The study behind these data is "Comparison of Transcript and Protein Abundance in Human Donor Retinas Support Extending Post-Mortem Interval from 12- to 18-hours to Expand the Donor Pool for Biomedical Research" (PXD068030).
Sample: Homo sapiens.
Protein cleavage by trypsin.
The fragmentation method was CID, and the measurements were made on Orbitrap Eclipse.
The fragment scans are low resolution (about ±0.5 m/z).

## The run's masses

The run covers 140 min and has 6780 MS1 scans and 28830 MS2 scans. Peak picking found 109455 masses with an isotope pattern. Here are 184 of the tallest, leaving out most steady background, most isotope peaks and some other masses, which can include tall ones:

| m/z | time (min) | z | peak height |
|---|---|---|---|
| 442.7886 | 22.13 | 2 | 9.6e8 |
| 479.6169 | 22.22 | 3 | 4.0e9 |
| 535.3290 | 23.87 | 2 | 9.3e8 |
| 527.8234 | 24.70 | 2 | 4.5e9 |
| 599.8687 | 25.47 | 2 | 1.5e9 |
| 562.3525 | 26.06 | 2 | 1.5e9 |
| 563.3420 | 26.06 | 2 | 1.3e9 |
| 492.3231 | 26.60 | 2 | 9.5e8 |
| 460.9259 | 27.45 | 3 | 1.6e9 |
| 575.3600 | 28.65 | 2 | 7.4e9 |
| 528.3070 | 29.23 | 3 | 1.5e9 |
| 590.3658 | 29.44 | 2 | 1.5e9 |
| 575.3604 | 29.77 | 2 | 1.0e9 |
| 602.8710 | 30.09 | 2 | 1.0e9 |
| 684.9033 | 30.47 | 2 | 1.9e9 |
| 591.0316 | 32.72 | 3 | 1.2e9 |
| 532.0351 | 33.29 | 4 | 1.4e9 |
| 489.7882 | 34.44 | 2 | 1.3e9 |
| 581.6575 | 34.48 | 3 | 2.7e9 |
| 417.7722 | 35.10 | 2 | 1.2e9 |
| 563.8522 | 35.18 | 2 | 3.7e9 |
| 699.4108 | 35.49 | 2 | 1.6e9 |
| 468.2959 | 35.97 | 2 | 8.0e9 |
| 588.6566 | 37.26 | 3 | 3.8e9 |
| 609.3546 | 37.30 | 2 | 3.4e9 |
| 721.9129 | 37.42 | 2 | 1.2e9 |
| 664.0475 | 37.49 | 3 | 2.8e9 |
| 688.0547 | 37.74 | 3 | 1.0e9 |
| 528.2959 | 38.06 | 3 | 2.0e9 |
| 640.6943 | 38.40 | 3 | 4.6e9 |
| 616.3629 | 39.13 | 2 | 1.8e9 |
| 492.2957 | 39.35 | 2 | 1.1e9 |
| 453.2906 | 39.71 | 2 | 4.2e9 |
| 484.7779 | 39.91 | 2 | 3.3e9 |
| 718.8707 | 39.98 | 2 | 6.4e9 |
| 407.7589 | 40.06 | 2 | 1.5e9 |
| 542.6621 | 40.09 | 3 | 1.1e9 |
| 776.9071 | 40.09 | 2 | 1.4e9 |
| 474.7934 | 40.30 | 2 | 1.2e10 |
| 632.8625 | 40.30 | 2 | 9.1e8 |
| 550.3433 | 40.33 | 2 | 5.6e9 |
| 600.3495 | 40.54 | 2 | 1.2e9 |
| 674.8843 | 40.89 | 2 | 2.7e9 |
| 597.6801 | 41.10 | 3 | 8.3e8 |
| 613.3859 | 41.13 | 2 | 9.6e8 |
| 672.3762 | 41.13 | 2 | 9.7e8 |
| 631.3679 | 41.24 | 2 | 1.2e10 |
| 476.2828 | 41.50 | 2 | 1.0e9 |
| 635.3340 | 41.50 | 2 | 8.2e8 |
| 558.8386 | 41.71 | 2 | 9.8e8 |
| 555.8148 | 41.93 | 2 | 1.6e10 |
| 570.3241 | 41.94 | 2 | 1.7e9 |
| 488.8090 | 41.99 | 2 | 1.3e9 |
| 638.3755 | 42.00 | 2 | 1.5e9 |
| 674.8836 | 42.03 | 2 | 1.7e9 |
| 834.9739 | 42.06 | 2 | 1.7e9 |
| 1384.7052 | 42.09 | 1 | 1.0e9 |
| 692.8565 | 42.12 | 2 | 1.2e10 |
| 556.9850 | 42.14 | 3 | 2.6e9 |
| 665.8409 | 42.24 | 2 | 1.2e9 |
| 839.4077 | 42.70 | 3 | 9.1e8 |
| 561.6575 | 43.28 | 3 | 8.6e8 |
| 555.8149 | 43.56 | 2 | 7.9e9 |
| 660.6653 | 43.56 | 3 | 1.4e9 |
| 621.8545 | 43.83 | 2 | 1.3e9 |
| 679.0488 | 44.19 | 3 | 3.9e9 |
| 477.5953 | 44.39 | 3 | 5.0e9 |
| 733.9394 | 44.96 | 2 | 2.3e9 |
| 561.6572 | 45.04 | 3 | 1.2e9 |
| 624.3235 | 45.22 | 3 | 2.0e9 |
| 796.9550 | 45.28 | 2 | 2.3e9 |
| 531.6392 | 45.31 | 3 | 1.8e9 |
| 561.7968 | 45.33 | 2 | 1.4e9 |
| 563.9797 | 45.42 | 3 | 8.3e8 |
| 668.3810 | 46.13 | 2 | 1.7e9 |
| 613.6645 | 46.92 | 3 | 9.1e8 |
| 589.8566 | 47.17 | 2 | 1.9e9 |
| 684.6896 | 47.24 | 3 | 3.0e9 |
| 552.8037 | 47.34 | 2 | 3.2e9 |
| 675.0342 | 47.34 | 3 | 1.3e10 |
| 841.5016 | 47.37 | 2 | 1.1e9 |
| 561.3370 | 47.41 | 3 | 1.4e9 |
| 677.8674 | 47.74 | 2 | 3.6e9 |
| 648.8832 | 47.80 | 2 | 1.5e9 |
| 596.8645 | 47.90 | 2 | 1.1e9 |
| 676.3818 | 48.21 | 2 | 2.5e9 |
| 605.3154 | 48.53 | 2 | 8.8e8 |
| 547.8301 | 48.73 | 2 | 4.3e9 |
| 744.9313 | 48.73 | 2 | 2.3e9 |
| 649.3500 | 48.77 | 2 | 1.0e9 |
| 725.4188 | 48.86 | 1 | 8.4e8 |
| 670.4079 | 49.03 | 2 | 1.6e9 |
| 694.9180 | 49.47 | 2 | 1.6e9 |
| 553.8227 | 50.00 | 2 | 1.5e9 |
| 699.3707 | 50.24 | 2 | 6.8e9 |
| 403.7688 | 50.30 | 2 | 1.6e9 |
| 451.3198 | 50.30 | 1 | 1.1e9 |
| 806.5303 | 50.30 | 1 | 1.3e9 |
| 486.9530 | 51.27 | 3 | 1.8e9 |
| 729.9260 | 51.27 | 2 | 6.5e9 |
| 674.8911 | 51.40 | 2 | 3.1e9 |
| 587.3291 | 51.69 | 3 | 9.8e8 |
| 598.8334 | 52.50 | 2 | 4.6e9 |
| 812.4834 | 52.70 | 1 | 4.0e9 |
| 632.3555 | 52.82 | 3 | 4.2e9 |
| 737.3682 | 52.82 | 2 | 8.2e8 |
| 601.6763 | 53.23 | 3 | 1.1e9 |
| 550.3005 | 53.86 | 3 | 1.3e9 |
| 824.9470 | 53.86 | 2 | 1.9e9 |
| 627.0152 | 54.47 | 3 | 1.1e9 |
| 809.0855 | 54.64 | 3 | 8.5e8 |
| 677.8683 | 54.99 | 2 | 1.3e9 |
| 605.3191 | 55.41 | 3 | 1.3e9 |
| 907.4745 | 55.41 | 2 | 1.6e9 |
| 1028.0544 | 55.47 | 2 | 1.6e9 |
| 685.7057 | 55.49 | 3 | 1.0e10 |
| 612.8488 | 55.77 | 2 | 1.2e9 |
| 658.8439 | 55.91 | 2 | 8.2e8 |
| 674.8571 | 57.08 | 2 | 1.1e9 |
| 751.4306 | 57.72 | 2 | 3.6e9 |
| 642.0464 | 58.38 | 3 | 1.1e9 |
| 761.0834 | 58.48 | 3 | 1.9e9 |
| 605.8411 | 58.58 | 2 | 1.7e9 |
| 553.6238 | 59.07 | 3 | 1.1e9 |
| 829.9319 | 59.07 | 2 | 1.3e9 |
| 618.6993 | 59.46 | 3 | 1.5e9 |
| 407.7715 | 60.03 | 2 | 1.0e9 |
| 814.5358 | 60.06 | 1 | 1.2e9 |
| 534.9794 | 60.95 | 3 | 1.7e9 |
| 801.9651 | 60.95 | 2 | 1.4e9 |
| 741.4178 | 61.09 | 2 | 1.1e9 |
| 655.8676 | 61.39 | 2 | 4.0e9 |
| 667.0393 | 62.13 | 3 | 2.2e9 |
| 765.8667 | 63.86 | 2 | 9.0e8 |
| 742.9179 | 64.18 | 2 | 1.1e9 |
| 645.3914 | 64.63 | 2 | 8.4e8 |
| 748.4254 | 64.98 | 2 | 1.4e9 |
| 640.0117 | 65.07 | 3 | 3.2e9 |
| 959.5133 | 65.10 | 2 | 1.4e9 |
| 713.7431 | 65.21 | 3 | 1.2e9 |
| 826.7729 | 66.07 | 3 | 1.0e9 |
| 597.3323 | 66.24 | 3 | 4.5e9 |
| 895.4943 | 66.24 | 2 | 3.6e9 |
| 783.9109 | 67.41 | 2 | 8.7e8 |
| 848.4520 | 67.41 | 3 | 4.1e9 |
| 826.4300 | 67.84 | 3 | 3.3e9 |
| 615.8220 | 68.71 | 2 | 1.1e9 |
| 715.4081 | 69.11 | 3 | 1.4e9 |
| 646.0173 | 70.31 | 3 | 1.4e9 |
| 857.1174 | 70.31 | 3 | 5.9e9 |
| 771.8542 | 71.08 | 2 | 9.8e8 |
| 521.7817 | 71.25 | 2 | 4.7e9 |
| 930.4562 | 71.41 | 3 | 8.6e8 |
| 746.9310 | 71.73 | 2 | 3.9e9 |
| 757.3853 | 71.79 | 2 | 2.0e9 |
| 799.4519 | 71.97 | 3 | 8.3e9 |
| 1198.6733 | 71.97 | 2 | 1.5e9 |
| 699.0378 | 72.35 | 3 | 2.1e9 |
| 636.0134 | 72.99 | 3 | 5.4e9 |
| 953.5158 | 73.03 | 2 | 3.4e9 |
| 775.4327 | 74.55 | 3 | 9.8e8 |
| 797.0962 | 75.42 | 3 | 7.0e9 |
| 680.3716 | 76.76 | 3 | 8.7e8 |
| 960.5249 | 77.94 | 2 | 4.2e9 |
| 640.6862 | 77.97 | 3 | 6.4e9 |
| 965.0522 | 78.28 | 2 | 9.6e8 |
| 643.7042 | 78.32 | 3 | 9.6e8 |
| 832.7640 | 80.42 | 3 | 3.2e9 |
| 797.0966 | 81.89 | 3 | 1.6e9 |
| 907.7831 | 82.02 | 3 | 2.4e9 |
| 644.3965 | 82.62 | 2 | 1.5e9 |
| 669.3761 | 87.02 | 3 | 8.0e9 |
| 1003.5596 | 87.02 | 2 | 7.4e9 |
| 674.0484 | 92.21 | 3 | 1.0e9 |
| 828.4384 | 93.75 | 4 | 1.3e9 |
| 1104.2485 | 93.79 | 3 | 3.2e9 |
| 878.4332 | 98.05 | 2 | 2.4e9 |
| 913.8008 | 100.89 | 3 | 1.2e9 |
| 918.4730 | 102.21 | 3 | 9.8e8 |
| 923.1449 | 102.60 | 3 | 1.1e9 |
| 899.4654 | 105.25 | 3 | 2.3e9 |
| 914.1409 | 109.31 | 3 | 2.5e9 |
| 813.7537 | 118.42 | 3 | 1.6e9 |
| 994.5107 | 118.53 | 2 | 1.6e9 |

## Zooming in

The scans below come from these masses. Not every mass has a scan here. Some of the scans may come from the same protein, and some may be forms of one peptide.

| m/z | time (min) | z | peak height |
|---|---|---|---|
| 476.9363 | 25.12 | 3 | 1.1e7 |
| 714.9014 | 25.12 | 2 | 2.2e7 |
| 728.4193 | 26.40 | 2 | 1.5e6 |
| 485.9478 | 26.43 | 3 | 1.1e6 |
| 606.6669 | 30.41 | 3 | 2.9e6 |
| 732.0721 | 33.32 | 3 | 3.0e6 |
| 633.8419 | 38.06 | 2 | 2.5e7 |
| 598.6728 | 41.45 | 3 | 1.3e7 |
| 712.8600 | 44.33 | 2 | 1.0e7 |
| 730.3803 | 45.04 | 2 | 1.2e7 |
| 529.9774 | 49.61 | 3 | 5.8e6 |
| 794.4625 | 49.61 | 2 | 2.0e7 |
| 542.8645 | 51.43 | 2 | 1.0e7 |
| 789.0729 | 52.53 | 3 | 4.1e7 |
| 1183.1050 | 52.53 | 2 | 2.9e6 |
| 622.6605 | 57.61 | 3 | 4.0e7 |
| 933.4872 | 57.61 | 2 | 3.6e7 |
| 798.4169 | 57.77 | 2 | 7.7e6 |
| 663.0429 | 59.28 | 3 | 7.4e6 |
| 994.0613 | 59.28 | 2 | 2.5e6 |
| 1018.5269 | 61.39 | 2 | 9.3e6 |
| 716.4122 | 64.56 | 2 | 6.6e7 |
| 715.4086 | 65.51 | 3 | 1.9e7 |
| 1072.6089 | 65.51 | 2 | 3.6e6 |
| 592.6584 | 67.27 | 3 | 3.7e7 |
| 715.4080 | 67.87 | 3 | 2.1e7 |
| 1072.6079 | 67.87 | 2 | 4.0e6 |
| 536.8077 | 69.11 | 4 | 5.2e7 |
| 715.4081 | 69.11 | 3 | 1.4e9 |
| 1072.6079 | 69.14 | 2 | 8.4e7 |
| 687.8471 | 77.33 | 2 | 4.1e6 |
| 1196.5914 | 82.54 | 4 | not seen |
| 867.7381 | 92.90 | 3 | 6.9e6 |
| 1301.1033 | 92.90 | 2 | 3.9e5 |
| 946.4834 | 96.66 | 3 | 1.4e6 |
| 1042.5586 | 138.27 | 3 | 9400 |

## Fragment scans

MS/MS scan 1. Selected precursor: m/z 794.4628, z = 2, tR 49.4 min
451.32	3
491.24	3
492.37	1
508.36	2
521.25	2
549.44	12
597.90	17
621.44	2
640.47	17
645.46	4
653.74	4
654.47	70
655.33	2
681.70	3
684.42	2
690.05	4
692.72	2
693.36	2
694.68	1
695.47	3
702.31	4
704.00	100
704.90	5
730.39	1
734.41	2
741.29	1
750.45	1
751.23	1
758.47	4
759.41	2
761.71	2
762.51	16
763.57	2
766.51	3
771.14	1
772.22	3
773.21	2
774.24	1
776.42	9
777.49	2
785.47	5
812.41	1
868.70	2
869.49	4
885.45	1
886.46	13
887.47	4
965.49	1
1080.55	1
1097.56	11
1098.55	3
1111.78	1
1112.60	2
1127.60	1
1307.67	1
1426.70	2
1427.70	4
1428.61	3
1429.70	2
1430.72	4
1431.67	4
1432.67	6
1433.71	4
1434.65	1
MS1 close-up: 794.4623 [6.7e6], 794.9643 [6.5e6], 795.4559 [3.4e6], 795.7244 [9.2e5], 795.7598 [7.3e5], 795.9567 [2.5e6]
Proposed sequence: (+304.21)-RTPVQPNPIVY
Estimated probability: 99%
Protein: NADH dehydrogenase [ubiquinone] 1 beta subcomplex subunit 10 (NDUFB10, O96000)
Matched peaks:
mz,ion
704.00,b10++
654.47,b9++
597.90,b8++
886.46,b5
549.44,b7++
1097.56,b7
785.47,p-H2O++
702.31,y6
758.47,b4
869.49,b5-NH3
887.47,b5 13C
491.24,y4
1098.55,b7 13C
759.41,b4 13C

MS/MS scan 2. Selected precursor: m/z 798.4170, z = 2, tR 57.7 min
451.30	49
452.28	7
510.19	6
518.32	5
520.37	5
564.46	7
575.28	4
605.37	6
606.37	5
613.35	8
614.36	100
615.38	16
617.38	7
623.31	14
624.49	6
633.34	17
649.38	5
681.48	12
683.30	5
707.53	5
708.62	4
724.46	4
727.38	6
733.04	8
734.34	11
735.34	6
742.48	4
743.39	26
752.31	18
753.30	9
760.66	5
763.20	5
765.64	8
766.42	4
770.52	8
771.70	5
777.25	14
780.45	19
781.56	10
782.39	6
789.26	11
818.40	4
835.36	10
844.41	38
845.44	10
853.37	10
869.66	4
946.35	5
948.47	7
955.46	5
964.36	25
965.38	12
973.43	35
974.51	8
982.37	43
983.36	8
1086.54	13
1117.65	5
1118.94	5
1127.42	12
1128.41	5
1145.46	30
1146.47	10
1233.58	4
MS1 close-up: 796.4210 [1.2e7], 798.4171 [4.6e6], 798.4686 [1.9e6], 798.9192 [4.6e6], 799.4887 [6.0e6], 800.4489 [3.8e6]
Proposed sequence: FSQFLETEYK(+304.21)
Estimated probability: 99%
Protein: Glycogen phosphorylase, liver form (PYGL, P06737)
Matched peaks:
mz,ion
614.36,y2
451.30,y1
982.37,b8
844.41,y4
973.43,y5
1145.46,b9
743.39,y3
964.36,b8-H2O
752.31,b6
615.38,y2 13C
623.31,b5
1086.54,y6
1127.42,b9-H2O
681.48,y8++
789.26,p-H2O++
734.34,b6-H2O
845.44,y4 13C
1146.47,b9 13C
853.37,b7
835.36,b7-H2O
753.30,b6 13C
974.51,y5 13C
983.36,b8 13C
617.38,y7++
452.28,y1 13C
510.19,b4
605.37,b5-H2O
624.49,b5 13C
955.46,y5-H2O
1233.58,y7

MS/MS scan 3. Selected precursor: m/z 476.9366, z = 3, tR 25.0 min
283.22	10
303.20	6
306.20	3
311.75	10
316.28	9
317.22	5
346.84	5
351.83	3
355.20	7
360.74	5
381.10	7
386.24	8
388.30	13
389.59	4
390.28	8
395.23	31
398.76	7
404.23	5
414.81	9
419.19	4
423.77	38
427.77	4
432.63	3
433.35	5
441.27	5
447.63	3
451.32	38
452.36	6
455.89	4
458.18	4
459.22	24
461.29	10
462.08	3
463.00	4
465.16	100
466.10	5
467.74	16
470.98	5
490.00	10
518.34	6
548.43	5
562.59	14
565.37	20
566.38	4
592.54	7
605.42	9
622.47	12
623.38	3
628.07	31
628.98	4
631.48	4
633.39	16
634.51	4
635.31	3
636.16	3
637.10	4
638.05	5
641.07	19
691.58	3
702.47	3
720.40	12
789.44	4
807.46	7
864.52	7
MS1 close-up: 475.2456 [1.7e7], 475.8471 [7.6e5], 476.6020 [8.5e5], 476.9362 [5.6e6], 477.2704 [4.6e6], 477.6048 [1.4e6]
Proposed sequence: (+304.21)-NVDSSGNK(+304.21)
Estimated probability: 99%
Protein: Scaffold attachment factor B1 (SAFB, Q15424)
Matched peaks:
mz,ion
423.77,b6-H2O++
451.32,y1
395.23,b5-H2O++
565.37,y2
633.39,b3
622.47,y3
720.40,b4
283.22,y2++
490.00,b7++
311.75,y3++
605.42,a3 or y3-NH3
355.20,y4++
807.46,b5
398.76,y5++
864.52,b6
518.34,b2
452.36,y1 13C
419.19,b1
634.51,b3 13C
566.38,y2 13C
789.44,b5-H2O
623.38,y3 13C

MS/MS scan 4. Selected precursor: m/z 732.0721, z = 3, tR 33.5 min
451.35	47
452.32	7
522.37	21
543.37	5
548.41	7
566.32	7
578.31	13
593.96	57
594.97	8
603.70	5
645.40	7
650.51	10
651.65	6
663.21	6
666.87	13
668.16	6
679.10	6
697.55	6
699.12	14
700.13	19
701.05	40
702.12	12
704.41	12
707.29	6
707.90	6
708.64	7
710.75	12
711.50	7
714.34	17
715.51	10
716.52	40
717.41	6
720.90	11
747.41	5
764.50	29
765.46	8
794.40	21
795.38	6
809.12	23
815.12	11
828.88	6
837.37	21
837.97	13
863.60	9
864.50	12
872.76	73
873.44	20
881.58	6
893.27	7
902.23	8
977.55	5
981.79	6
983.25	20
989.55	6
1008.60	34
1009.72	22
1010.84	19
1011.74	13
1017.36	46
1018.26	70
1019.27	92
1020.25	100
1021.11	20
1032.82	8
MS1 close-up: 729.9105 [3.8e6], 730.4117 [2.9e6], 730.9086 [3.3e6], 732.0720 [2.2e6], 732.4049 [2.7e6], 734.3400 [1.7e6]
Proposed sequence: (+304.21)-SADTDVDTSK(+304.21)DK(+304.21)
Estimated probability: 99%
Protein: Beta-adducin (ADD2, P35612)
Matched peaks:
mz,ion
872.76,b11++
593.96,y5++
451.35,y1
701.05,y7++
1008.60,b7
809.12,y9++
1009.72,b7 13C
794.40,b5
578.31,b3
815.12,b10++
863.60,b11-H2O++
902.23,y11++
452.32,y1 13C
566.32,y2
548.41,y2-H2O
795.38,b5 13C

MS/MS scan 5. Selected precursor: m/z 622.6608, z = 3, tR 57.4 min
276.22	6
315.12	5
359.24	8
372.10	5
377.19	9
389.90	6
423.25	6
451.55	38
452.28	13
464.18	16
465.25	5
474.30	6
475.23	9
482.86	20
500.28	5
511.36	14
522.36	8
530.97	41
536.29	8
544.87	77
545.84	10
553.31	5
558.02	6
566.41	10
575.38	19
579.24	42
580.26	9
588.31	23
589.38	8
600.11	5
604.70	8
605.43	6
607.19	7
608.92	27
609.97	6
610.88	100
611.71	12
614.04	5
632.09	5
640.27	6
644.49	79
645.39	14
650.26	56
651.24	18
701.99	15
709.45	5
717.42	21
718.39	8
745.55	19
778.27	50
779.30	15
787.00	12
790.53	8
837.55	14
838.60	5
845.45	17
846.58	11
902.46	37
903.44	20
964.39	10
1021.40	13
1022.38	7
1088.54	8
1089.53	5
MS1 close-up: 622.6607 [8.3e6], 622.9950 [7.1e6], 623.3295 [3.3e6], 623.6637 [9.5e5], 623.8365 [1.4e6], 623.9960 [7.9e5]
Proposed sequence: (+304.21)-GILEQGWQADSTTR
Estimated probability: 99%
Protein: COP9 signalosome complex subunit 8 (COPS8, Q99627)
Matched peaks:
mz,ion
644.49,b9++
544.87,b7++
650.26,y6
778.27,y7
579.24,y5
902.46,b6
608.92,b8++
588.31,b3
717.42,b4
903.44,b6 13C
482.86,y8++
575.38,y10++
745.55,b11++
651.24,y6 13C
845.45,b5
464.18,y4
701.99,b10++
779.30,y7 13C
511.36,y9++
837.55,b13-H2O++
1021.40,y9
787.00,b12-H2O++
964.39,y8
566.41,y10-H2O++
475.23,b2
580.26,y5 13C
377.19,y3
1088.54,b7
589.38,b3 13C
718.39,b4 13C
1022.38,y9 13C
389.90,y7++
640.27,y11++
276.22,y2
1089.53,b7 13C
465.25,y4 13C

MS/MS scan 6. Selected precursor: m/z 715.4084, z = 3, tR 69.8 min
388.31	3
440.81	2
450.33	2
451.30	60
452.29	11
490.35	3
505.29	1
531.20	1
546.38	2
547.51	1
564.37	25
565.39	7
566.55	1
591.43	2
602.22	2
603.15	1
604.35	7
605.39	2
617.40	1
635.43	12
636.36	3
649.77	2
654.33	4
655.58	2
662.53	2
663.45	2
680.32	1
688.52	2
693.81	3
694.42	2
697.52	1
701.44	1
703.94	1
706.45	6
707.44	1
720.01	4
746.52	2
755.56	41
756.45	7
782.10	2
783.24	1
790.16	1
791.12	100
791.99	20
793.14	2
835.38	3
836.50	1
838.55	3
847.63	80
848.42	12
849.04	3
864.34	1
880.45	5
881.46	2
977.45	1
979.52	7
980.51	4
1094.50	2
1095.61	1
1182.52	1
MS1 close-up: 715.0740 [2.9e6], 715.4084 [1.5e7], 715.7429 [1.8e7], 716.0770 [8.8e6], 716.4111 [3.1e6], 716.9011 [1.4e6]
Proposed sequence: (+304.21)-EAVLYVDSQEAALK(+304.21)
Estimated probability: 99%
Protein: Ketimine reductase mu-crystallin (CRYM, Q14894)
Matched peaks:
mz,ion
791.12,b12++
847.63,b13++
451.30,y1
755.56,b11++
564.37,y2
635.43,y3
452.29,y1 13C
979.52,b6
565.39,y2 13C
604.35,b3
706.45,y4
880.45,b5
720.01,b10++
980.51,b6 13C
636.36,y3 13C
835.38,y5
838.55,b13-H2O++
881.46,b5 13C
546.38,y2-H2O
591.43,b8++
605.39,b3 13C
707.44,y4 13C
836.50,y5 13C

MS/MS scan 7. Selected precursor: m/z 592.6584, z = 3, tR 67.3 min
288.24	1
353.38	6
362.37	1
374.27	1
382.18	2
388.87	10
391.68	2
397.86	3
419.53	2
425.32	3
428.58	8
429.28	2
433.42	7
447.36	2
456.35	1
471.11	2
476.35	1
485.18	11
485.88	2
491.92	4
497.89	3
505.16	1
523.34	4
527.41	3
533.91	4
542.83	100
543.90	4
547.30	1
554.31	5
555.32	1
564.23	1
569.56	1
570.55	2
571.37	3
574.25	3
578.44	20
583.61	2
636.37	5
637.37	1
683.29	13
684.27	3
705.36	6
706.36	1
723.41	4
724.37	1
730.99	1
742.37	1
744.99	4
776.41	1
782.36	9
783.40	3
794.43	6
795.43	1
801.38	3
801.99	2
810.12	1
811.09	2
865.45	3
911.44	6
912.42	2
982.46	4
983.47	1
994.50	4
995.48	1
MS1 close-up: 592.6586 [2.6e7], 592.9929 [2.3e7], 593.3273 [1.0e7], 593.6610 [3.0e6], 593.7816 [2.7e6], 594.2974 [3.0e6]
Proposed sequence: (+304.21)-AFLSAAEVEEHLR
Estimated probability: 99%
Protein: Ketimine reductase mu-crystallin (CRYM, Q14894)
Matched peaks:
mz,ion
683.29,y5
388.87,b5-H2O++
782.36,y6
433.42,b6++
911.44,y7
705.36,b4-H2O
794.43,b5
636.37,b3
554.31,y4
744.99,b11++
723.41,b4
523.34,b2
491.92,y8++
994.50,b7
982.46,y8
684.27,y5 13C
497.89,b7++
801.38,b12++
527.41,y9++
425.32,y3
865.45,b6
783.40,y6 13C
912.42,y7 13C
391.68,y6++
795.43,b5 13C
706.36,b4-H2O 13C
983.47,y8 13C
995.48,b7 13C
724.37,b4 13C
555.32,y4 13C
637.37,b3 13C

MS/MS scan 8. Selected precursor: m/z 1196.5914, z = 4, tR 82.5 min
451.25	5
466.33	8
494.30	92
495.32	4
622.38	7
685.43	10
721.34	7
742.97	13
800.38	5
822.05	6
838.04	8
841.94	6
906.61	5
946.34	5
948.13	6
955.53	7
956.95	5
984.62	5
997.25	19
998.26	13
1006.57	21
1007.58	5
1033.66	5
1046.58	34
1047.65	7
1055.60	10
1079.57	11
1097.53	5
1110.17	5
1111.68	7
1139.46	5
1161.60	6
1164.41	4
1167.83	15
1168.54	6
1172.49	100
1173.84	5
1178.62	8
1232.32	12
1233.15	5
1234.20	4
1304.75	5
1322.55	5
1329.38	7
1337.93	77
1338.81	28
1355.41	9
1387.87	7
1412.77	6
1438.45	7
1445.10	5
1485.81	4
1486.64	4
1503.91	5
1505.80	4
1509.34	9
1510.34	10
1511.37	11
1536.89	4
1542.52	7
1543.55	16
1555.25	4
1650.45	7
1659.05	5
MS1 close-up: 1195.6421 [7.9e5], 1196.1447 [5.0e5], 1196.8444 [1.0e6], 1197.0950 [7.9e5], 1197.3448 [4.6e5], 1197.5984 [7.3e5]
Proposed sequence: (+304.21)-GDEDTK(+304.21)DDS(+79.97)EETVPNPFSQLTDQELEEYK(+304.21)K(+304.21)
Estimated probability: 90%
Protein: Beta-adducin (ADD2, P35612)
Matched peaks:
mz,ion
1172.49,p-H3PO4++++
1337.93,y17++
1046.58,y3
742.97,b8++
1232.32,y15++
685.43,b7++
1355.41,y26+++
838.04,y8++
721.34,b4
1650.45,y22++
955.53,b11++
1047.65,y3 13C
841.94,b10-H3PO4++
1304.75,y5
1110.17,y13++
451.25,y1
906.61,b11-H3PO4++
1659.05,y23-H3PO4++
956.95,b12-H3PO4++
1555.25,b22++

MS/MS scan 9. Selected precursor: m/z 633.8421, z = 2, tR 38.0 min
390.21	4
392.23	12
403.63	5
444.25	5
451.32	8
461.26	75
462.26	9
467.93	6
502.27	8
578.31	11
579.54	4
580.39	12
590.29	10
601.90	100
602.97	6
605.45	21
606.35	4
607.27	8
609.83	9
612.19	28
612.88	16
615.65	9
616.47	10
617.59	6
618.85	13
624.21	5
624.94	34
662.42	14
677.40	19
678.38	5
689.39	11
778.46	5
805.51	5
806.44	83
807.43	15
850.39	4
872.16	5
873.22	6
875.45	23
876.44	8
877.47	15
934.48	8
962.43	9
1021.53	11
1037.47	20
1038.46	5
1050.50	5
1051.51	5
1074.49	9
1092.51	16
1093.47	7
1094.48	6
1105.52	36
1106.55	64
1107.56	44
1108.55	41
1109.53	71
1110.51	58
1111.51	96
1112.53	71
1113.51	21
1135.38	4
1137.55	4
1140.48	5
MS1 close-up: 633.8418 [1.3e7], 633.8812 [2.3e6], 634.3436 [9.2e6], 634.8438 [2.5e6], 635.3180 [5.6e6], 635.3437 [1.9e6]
Proposed sequence: (+304.21)-SWVEAGSAR
Estimated probability: 99%
Protein: Transmembrane protein 41B (TMEM41B, Q5BJD5)
Matched peaks:
mz,ion
806.44,b4
461.26,y5
624.94,p-H2O++
875.45,y8
677.40,b3
1092.51,b8
877.47,b5
807.43,b4 13C
392.23,b1
689.39,y7
1021.53,b7
578.31,b2
590.29,y6
1074.49,b8-H2O
462.26,y5 13C
876.44,y8 13C
934.48,b6
1093.47,b8 13C
444.25,y5-NH3
778.46,a4
678.38,b3 13C
390.21,y4

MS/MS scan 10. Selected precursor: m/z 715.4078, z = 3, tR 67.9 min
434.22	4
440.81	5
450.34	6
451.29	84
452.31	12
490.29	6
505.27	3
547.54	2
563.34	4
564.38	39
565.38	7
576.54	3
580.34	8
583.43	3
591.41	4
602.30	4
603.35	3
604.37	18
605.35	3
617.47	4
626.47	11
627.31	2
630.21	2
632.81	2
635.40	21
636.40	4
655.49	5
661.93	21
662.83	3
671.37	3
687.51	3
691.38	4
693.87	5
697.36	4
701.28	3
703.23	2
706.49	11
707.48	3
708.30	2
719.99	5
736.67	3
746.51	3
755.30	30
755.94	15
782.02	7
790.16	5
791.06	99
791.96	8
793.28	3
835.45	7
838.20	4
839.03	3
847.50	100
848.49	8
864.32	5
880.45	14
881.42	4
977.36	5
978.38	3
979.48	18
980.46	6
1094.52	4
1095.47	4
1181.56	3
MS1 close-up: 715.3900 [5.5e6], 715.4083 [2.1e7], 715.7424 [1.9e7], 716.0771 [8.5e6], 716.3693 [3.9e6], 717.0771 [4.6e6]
Same precursor as scan 6, but 2 min earlier. Shared peaks include that scan's b11++, b12++, b13++, y1, y2, y3, y4 and y5.
Proposed sequence: (+304.21)-EAVLYVDSQEAALK(+304.21)
Estimated probability: 99%
Protein: Ketimine reductase mu-crystallin (CRYM, Q14894)
Matched peaks:
mz,ion
847.50,b13++
791.06,b12++
451.29,y1
564.38,y2
755.30,b11++
635.40,y3
979.48,b6
604.37,b3
880.45,b5
452.31,y1 13C
706.49,y4
565.38,y2 13C
835.45,y5
980.46,b6 13C
881.42,b5 13C
636.40,y3 13C
1094.52,b7
605.35,b3 13C
1181.56,b8
583.43,y8++
707.48,y4 13C
505.27,b2
632.81,y9++

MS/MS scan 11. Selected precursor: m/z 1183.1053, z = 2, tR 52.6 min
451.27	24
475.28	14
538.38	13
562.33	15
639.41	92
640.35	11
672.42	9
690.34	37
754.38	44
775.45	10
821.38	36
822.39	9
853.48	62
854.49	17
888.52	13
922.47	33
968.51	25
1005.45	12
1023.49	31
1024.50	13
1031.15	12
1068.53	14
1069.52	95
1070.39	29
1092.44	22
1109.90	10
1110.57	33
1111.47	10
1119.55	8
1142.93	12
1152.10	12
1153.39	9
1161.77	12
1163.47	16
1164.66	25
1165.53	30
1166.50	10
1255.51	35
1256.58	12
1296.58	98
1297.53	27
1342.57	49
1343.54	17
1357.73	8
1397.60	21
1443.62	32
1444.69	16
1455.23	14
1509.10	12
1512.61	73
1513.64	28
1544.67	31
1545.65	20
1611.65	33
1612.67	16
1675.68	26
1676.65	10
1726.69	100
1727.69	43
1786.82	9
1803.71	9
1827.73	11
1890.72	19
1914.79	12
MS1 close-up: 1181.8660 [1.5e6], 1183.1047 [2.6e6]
Proposed sequence: (+304.21)-GLSQMTTSADTDVDTSK(+304.21)
Estimated probability: 99%
Protein: Beta-adducin (ADD2, P35612)
Matched peaks:
mz,ion
1726.69,b14
1296.58,b10
1069.52,y7
639.41,y3
1512.61,b12
853.48,y5
1342.57,y10
754.38,y4
1727.69,b14 13C
690.34,b4
821.38,b5
1255.51,y9
1110.57,b8
922.47,b6
1611.65,b13
1443.62,y11
1023.49,b7
1544.67,y12
1070.39,y7 13C
1513.64,b12 13C
1297.53,b10 13C
1675.68,y13
968.51,y6
451.27,y1
1092.44,b8-H2O
1397.60,b11
1545.65,y12 13C
1890.72,y15
1343.54,y10 13C
854.49,y5 13C
1612.67,b13 13C
1444.69,y11 13C
1163.47,b9-H2O
562.33,b3
475.28,b2
538.38,y2
1024.50,b7 13C
1914.79,b16
1256.58,y9 13C
1005.45,b7-H2O
1827.73,b15
640.35,y3 13C
1111.47,b8 13C
1676.65,y13 13C
1786.82,y14-NH3
672.42,b4-H2O
822.39,b5 13C
1803.71,y14

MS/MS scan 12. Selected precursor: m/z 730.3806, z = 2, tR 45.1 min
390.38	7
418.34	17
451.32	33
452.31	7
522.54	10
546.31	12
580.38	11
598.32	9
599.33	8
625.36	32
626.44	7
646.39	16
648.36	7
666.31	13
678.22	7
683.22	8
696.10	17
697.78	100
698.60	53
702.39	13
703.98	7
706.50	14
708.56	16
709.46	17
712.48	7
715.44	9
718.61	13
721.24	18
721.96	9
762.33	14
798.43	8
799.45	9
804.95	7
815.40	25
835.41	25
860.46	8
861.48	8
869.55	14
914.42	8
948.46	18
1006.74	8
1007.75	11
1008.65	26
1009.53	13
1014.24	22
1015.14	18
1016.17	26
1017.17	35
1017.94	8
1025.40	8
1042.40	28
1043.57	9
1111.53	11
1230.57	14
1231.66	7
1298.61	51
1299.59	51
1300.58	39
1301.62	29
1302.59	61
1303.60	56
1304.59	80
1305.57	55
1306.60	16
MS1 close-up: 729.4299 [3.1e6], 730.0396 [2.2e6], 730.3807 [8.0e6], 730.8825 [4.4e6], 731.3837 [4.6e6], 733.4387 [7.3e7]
Proposed sequence: (+304.21)-LQC(+57.02)ELYSSR
Estimated probability: 90%
Protein: Disco-interacting protein 2 homolog B (DIP2B, Q9P265)
Matched peaks:
mz,ion
625.36,y5
1042.40,y8
835.41,b4
721.24,p-H2O++
948.46,b5
418.34,b1
706.50,b3
546.31,b2
1111.53,b6
1043.57,y8 13C
1025.40,y8-NH3
914.42,y7
390.38,a1
626.44,y5 13C

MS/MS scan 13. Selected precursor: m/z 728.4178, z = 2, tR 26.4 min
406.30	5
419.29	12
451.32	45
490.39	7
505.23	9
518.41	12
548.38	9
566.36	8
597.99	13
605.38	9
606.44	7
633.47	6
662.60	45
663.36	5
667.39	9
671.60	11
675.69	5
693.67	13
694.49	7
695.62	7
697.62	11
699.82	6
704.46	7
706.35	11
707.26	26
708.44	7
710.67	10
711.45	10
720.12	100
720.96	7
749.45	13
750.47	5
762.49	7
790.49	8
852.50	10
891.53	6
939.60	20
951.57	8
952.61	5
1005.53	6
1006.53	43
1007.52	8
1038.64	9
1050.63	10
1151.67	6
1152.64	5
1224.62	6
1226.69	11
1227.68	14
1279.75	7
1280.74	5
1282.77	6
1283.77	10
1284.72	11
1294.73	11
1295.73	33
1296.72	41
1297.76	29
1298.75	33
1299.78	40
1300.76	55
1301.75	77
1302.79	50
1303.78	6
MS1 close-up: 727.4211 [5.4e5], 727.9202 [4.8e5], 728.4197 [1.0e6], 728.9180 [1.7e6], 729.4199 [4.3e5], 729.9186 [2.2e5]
Proposed sequence: (+304.21)-AETTPSGGK(+304.21)
Estimated probability: 95%
Protein: Dipeptidyl peptidase 8 (DPP8, Q6V1X1)
Matched peaks:
mz,ion
451.32,y1
707.26,b4
749.45,y5
505.23,b2
548.38,y3-NH3
951.57,y7
708.44,b4 13C
490.39,y2-H2O
891.53,b6
1005.53,b8
750.47,y5 13C
952.61,y7 13C

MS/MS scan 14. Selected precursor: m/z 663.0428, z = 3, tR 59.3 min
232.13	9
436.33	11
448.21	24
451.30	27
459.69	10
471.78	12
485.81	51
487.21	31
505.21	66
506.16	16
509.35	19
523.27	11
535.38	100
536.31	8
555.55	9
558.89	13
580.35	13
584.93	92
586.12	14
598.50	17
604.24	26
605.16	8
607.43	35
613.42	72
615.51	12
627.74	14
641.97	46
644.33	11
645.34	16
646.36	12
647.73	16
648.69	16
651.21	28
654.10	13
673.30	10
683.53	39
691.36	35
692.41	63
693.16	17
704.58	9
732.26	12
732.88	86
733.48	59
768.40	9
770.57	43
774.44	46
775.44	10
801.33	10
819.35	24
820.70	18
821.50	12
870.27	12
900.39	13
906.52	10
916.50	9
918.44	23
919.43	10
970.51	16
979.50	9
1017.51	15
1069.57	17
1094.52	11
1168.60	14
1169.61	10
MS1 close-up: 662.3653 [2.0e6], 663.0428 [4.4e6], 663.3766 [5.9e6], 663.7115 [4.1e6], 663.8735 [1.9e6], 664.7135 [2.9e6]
Proposed sequence: (+304.21)-VLEQPVVVQSVGTDGR
Estimated probability: 99%
Protein: Large ribosomal subunit protein mL37 (MRPL37, Q9BZE1)
Matched peaks:
mz,ion
535.38,b7++
584.93,b8++
732.88,b11-H2O++
505.21,y5
692.41,b10++
485.81,b6++
774.44,b4
770.57,b12++
683.53,b10-H2O++
607.43,y12++
691.36,y7
487.21,y5-H2O
604.24,y6
819.35,y8
448.21,y4
918.44,y9
509.35,y10++
1069.57,b7
970.51,b6
506.16,y5 13C
1017.51,y10
558.89,y11++
900.39,y9-H2O
775.44,b4 13C
673.30,y7-H2O
459.69,y9++
801.33,y8-H2O
919.43,y9 13C
232.13,y2
605.16,y6 13C

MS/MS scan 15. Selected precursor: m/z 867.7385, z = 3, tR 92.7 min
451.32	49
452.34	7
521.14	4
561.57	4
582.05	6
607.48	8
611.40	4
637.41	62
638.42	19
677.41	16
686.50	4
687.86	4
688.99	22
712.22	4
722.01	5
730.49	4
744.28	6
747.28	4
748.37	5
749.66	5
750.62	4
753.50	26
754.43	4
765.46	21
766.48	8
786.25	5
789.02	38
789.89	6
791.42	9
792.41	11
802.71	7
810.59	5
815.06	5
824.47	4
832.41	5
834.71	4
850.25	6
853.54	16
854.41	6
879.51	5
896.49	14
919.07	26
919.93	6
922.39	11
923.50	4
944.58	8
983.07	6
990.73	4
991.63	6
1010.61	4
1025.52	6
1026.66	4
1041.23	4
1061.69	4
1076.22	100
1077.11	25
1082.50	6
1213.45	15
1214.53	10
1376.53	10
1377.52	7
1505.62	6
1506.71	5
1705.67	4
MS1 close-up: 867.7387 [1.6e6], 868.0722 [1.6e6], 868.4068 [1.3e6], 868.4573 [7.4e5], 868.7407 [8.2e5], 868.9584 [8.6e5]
Proposed sequence: (+304.21)-EEDIMC(+57.02)MYEAEMQWK(+304.21)
Estimated probability: 99%
Protein: NADH dehydrogenase [ubiquinone] 1 beta subcomplex subunit 10 (NDUFB10, O96000)
Matched peaks:
mz,ion
1076.22,b14++
637.41,y2
451.32,y1
789.02,b10++
753.50,b9++
919.07,b12++
688.99,b8++
765.46,y3
638.42,y2 13C
853.54,b11++
1213.45,b7
896.49,y4
922.39,b5
1214.53,b7 13C
1376.53,b8
791.42,b4
607.48,b7++
766.48,y3 13C
452.34,y1 13C
1377.52,b8 13C
1082.50,b6
1505.62,b9
744.28,b9-H2O++
1025.52,y5
983.07,b13++
879.51,y4-NH3
1506.71,b9 13C
923.50,b5 13C
1026.66,y5 13C
1705.67,b11

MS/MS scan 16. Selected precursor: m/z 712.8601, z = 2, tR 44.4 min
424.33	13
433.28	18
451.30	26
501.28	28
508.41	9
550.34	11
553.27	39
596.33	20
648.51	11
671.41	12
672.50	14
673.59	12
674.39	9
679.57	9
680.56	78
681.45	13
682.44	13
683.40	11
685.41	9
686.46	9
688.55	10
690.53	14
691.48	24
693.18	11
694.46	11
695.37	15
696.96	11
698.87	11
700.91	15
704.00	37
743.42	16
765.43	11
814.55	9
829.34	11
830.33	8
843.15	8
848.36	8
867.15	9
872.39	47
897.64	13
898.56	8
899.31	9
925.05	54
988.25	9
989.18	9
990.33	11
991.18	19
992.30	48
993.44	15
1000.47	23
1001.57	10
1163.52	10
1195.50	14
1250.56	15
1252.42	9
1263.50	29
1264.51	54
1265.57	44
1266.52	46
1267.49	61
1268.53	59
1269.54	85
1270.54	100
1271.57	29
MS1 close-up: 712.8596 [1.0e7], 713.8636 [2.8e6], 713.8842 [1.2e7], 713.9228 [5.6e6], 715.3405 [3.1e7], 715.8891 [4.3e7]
Proposed sequence: (+304.21)-QYFEQYSR
Estimated probability: 99%
Protein: Tight junction protein 1 (TJP1, Q07157)
Matched peaks:
mz,ion
992.30,y7
872.39,b4
553.27,y4
704.00,p-H2O++
1000.47,b5
596.33,b2
433.28,b1
743.42,b3
1250.56,b7
993.44,y7 13C
682.44,y5
829.34,y6
1163.52,b6
1001.57,b5 13C

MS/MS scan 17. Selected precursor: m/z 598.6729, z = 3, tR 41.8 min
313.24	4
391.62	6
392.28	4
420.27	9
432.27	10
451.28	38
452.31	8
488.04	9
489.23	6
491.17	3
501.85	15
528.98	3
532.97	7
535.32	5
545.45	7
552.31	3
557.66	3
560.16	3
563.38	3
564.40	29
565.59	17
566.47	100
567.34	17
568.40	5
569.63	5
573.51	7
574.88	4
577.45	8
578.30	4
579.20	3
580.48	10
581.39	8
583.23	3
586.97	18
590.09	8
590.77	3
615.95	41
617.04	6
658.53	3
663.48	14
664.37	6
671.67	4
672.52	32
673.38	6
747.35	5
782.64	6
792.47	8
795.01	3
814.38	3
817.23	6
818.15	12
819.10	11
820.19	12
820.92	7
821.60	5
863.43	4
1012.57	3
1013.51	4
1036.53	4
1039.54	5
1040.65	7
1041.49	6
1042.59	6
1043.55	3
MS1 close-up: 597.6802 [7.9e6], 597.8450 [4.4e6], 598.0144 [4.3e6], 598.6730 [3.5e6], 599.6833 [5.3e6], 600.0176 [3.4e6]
Proposed sequence: (+304.21)-NPHEGYEVLK(+304.21)
Estimated probability: 99%
Protein: C1q-related factor (C1QL1, O75973)
Matched peaks:
mz,ion
566.47,b7++
615.95,b8++
451.28,y1
672.52,b9++
564.40,y2
501.85,b6++
663.48,y3
420.27,b5++
452.31,y1 13C
792.47,y4
664.37,y3 13C
1012.57,y6

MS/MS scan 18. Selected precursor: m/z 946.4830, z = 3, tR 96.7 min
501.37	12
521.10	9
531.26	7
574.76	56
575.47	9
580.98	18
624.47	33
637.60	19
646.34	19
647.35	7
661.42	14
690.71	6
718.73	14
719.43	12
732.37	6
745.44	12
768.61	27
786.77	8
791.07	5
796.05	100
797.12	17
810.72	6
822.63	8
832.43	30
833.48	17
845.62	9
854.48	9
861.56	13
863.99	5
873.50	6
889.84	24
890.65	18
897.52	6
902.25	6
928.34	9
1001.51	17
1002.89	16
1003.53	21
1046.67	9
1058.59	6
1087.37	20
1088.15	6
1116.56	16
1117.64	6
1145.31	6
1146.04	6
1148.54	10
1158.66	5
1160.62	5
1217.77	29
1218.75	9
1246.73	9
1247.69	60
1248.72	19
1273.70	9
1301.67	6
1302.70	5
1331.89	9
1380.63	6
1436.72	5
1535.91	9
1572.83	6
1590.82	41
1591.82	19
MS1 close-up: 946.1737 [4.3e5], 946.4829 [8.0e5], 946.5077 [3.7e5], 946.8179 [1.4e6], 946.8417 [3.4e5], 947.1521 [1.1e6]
Proposed sequence: (+304.21)-IENPN(+0.98)QFVPLYTDPQEVLEMR
Estimated probability: 85%
Lower-ranked matches: (+304.21)-IEN(+0.98)PNQFVPLYTDPQEVLEMR (confidence 10%)
Protein: Beta-adducin (ADD2, P35612)
Matched peaks (first sequence):
mz,ion
796.05,y13++
1247.69,b8
1590.82,y13
624.47,b8++
1248.72,b8 13C
1591.82,y13 13C
1001.51,y8 or b6
1116.56,y9
661.42,b3
861.56,b12++
501.37,y8++ or b6++
1148.54,b7
845.62,y14++
531.26,y4-NH3
1380.63,y11
1117.64,y9 13C
873.50,b5
690.71,y11++
1572.83,y13-H2O
1146.04,y19++

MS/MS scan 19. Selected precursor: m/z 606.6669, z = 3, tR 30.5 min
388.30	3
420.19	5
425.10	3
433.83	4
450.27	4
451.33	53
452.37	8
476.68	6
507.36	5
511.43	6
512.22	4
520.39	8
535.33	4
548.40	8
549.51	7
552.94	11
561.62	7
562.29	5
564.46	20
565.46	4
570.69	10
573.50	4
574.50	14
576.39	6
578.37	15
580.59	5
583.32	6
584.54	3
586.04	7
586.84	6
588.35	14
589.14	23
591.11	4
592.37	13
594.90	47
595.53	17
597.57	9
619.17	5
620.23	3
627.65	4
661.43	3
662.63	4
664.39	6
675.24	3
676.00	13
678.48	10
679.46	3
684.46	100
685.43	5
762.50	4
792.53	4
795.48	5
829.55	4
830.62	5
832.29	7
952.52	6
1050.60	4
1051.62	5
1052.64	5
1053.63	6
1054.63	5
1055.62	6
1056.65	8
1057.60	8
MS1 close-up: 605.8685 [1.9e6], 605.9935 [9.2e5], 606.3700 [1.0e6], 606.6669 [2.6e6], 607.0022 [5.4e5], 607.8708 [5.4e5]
Proposed sequence: (+304.21)-SSNSDR(+0.98)STNLK(+304.21)
Estimated probability: 60%
Lower-ranked matches: (+304.21)-SSN(+0.98)SDRSTNLK(+304.21) (confidence 25%)
Protein: Scaffold attachment factor B1 (SAFB, Q15424)
Matched peaks (first sequence):
mz,ion
684.46,b10++
451.33,y1
564.46,y2
570.69,b8++
678.48,y3
520.39,b7++
452.37,y1 13C
952.52,b6
795.48,b5
433.83,y5++
679.46,y3 13C

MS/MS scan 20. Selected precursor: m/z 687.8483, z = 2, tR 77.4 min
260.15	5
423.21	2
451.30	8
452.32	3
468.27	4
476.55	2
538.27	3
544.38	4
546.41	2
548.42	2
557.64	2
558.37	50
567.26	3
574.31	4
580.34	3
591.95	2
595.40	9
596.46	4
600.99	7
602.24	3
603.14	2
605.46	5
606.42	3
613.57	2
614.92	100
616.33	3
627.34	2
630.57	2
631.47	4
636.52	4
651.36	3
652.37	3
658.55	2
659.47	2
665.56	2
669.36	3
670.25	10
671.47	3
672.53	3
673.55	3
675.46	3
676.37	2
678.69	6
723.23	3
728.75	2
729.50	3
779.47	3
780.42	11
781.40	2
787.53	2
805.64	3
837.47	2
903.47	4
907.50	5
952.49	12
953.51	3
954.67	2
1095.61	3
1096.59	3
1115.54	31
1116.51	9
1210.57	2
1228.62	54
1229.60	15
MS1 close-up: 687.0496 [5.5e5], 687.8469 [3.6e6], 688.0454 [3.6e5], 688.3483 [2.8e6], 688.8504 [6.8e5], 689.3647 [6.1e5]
Proposed sequence: (+304.21)-DFNVGDYIQ
Estimated probability: 99%
Protein: Glycogen phosphorylase, liver form (PYGL, P06737)
Matched peaks:
mz,ion
1228.62,b8
1115.54,b7
1229.60,b8 13C
952.49,b6
780.42,b4
595.40,y5
1116.51,b7 13C
260.15,y2
596.46,y5 13C
567.26,b2
953.51,b6 13C
538.27,y4
837.47,b5
781.40,b4 13C
423.21,y3
1210.57,b8-H2O

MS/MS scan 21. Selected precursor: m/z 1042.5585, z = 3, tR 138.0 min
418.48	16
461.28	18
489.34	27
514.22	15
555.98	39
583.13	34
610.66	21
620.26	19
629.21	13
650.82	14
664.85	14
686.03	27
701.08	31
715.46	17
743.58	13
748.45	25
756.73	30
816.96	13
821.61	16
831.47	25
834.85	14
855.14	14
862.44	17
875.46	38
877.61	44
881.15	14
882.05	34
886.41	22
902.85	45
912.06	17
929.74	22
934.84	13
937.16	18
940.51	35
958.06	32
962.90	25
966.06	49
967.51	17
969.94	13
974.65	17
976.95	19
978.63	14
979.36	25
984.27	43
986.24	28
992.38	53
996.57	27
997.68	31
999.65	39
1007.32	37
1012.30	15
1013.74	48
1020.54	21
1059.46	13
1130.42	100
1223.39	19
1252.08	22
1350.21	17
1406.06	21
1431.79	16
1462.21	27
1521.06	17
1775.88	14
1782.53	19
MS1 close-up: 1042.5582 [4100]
Proposed sequence: no confident match

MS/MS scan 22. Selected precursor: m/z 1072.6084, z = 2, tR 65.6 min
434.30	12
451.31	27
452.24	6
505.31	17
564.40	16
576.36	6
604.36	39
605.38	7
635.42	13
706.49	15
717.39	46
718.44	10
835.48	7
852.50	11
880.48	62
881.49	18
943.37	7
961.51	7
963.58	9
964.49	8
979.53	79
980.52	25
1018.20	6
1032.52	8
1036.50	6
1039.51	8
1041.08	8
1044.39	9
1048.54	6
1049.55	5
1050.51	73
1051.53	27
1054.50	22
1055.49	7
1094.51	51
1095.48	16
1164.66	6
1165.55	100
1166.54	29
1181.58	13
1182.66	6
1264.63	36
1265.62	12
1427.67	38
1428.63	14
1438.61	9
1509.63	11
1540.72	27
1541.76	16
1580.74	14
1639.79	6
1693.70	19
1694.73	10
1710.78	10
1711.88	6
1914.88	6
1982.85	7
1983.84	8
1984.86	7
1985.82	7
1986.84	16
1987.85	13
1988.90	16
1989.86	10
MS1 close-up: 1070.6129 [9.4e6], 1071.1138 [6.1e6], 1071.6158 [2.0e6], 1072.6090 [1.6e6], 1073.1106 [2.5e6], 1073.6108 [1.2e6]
Same neutral mass as scan 10, in a different charge state, but 2 min earlier. Recurring here: scan 10's b6, b7, b8, y1, y2, y3, y4 and y5.
Proposed sequence: (+304.21)-EAVLYVDSQEAALK(+304.21)
Estimated probability: 99%
Protein: Ketimine reductase mu-crystallin (CRYM, Q14894)
Matched peaks:
mz,ion
1165.55,y8
979.53,b6
1050.51,y7
880.48,b5
1094.51,b7
717.39,b4
604.36,b3
1427.67,y10
1264.63,y9
1166.54,y8 13C
451.31,y1
1051.53,y7 13C
1540.72,y11
980.52,b6 13C
1693.70,b13
881.49,b5 13C
505.31,b2
1541.76,y11 13C
1095.48,b7 13C
564.40,y2
706.49,y4
1580.74,b12
1428.63,y10 13C
1181.58,b8
635.42,y3
434.30,b1 or y1-NH3
1265.62,y9 13C
1509.63,b11
852.50,a5
1694.73,b13 13C
1710.78,y13
718.44,b4 13C
1438.61,b10
963.58,y6
1032.52,y7-H2O
835.48,y5
961.51,b6-H2O
605.38,b3 13C
576.36,a3
1639.79,y12
452.24,y1 13C
1182.66,b8 13C
1711.88,y13 13C

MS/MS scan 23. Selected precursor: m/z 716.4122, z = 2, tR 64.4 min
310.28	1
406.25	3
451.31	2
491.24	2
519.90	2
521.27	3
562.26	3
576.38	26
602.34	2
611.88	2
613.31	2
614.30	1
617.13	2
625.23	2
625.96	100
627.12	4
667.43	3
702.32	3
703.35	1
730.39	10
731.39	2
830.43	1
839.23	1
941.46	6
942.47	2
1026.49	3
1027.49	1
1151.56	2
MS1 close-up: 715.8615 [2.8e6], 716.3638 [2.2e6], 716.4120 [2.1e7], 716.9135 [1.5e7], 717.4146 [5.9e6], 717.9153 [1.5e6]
Relative to scan 1, this peptide measures about 156.10 Da lighter. The peaks in common include that scan's y4. Moved by the same mass: scan 1's b4 to 602.34 (b3 here), b5 to 730.39 (b4 here), b7 to 941.46 (b6 here).
Proposed sequence: (+304.21)-TPVQPNPIVY
Estimated probability: 90%
Protein: NADH dehydrogenase [ubiquinone] 1 beta subcomplex subunit 10 (NDUFB10, O96000)
Matched peaks:
mz,ion
730.39,b4
941.46,b6
406.25,b1
1026.49,y9
602.34,b3
731.39,b4 13C
491.24,y4
942.47,b6 13C
1027.49,y9 13C

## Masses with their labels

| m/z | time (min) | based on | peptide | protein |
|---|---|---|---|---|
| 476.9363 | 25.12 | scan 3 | (+304.21)-NVDSSGNK(+304.21) | SAFB |
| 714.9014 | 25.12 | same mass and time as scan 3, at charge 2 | (+304.21)-NVDSSGNK(+304.21) | SAFB |
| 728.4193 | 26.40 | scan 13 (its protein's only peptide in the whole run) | (+304.21)-AETTPSGGK(+304.21) | DPP8 (rests on one peptide) |
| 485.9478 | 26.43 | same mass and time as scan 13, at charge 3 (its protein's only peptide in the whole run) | (+304.21)-AETTPSGGK(+304.21) | DPP8 (rests on one peptide) |
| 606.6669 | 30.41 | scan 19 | (+304.21)-SSNSDR(+0.98)STNLK(+304.21) (site uncertain) | SAFB |
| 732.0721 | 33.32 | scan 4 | (+304.21)-SADTDVDTSK(+304.21)DK(+304.21) | ADD2 |
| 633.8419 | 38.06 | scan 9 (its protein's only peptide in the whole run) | (+304.21)-SWVEAGSAR | TMEM41B (rests on one peptide) |
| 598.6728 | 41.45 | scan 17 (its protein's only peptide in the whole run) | (+304.21)-NPHEGYEVLK(+304.21) | C1QL1 (rests on one peptide) |
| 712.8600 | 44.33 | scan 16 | (+304.21)-QYFEQYSR | TJP1 |
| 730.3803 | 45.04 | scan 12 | (+304.21)-LQC(+57.02)ELYSSR | DIP2B |
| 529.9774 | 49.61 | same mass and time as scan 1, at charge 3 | (+304.21)-RTPVQPNPIVY | NDUFB10 |
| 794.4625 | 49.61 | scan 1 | (+304.21)-RTPVQPNPIVY | NDUFB10 |
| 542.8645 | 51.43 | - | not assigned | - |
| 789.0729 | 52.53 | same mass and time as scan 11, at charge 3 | (+304.21)-GLSQMTTSADTDVDTSK(+304.21) | ADD2 |
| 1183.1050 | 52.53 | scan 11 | (+304.21)-GLSQMTTSADTDVDTSK(+304.21) | ADD2 |
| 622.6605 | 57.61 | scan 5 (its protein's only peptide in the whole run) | (+304.21)-GILEQGWQADSTTR | COPS8 (rests on one peptide) |
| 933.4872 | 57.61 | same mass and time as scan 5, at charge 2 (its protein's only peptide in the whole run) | (+304.21)-GILEQGWQADSTTR | COPS8 (rests on one peptide) |
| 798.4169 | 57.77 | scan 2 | FSQFLETEYK(+304.21) | PYGL |
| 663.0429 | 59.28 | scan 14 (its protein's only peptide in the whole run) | (+304.21)-VLEQPVVVQSVGTDGR | MRPL37 (rests on one peptide) |
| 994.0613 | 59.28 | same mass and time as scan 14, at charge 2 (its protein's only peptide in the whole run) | (+304.21)-VLEQPVVVQSVGTDGR | MRPL37 (rests on one peptide) |
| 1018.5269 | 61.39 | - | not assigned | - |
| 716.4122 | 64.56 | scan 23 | (+304.21)-TPVQPNPIVY | NDUFB10 |
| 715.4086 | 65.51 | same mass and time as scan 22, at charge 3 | (+304.21)-EAVLYVDSQEAALK(+304.21) | CRYM |
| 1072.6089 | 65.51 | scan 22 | (+304.21)-EAVLYVDSQEAALK(+304.21) | CRYM |
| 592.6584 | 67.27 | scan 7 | (+304.21)-AFLSAAEVEEHLR | CRYM |
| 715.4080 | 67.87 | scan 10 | (+304.21)-EAVLYVDSQEAALK(+304.21) | CRYM |
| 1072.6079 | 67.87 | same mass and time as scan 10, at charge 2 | (+304.21)-EAVLYVDSQEAALK(+304.21) | CRYM |
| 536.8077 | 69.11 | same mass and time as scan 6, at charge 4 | (+304.21)-EAVLYVDSQEAALK(+304.21) | CRYM |
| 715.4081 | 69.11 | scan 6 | (+304.21)-EAVLYVDSQEAALK(+304.21) | CRYM |
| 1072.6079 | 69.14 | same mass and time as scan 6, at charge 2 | (+304.21)-EAVLYVDSQEAALK(+304.21) | CRYM |
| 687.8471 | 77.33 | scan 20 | (+304.21)-DFNVGDYIQ | PYGL |
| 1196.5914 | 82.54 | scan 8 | (+304.21)-GDEDTK(+304.21)DDS(+79.97)EETVPNPFSQLTDQELEEYK(+304.21)K(+304.21) | ADD2 |
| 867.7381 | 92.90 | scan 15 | (+304.21)-EEDIMC(+57.02)MYEAEMQWK(+304.21) | NDUFB10 |
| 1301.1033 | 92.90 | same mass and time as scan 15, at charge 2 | (+304.21)-EEDIMC(+57.02)MYEAEMQWK(+304.21) | NDUFB10 |
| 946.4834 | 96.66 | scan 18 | (+304.21)-IENPN(+0.98)QFVPLYTDPQEVLEMR (site uncertain) | ADD2 |
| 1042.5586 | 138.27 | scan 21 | not assigned | - |

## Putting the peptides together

- Scans 1, 15 and 23: 3 peptides of NADH dehydrogenase [ubiquinone] 1 beta subcomplex subunit 10 (NDUFB10, O96000). These scans cover residues 16-26 and 73-87 of its 172 residues.
- Scans 2 and 20: 2 peptides of Glycogen phosphorylase, liver form (PYGL, P06737). These scans cover residues 257-265 and 546-555 of its 847 residues.
- Scans 3 and 19: 2 peptides of Scaffold attachment factor B1 (SAFB, Q15424). These scans cover residues 47-54 and 504-514 of its 915 residues.
- Scans 4, 8, 11 and 18: 4 peptides of Beta-adducin (ADD2, P35612). These scans cover residues 479-499, 541-570 and 665-683 of its 726 residues.
- Scans 6, 7, 10 and 22: 2 peptides of Ketimine reductase mu-crystallin (CRYM, Q14894). These scans cover residues 6-18 and 243-256 of its 314 residues.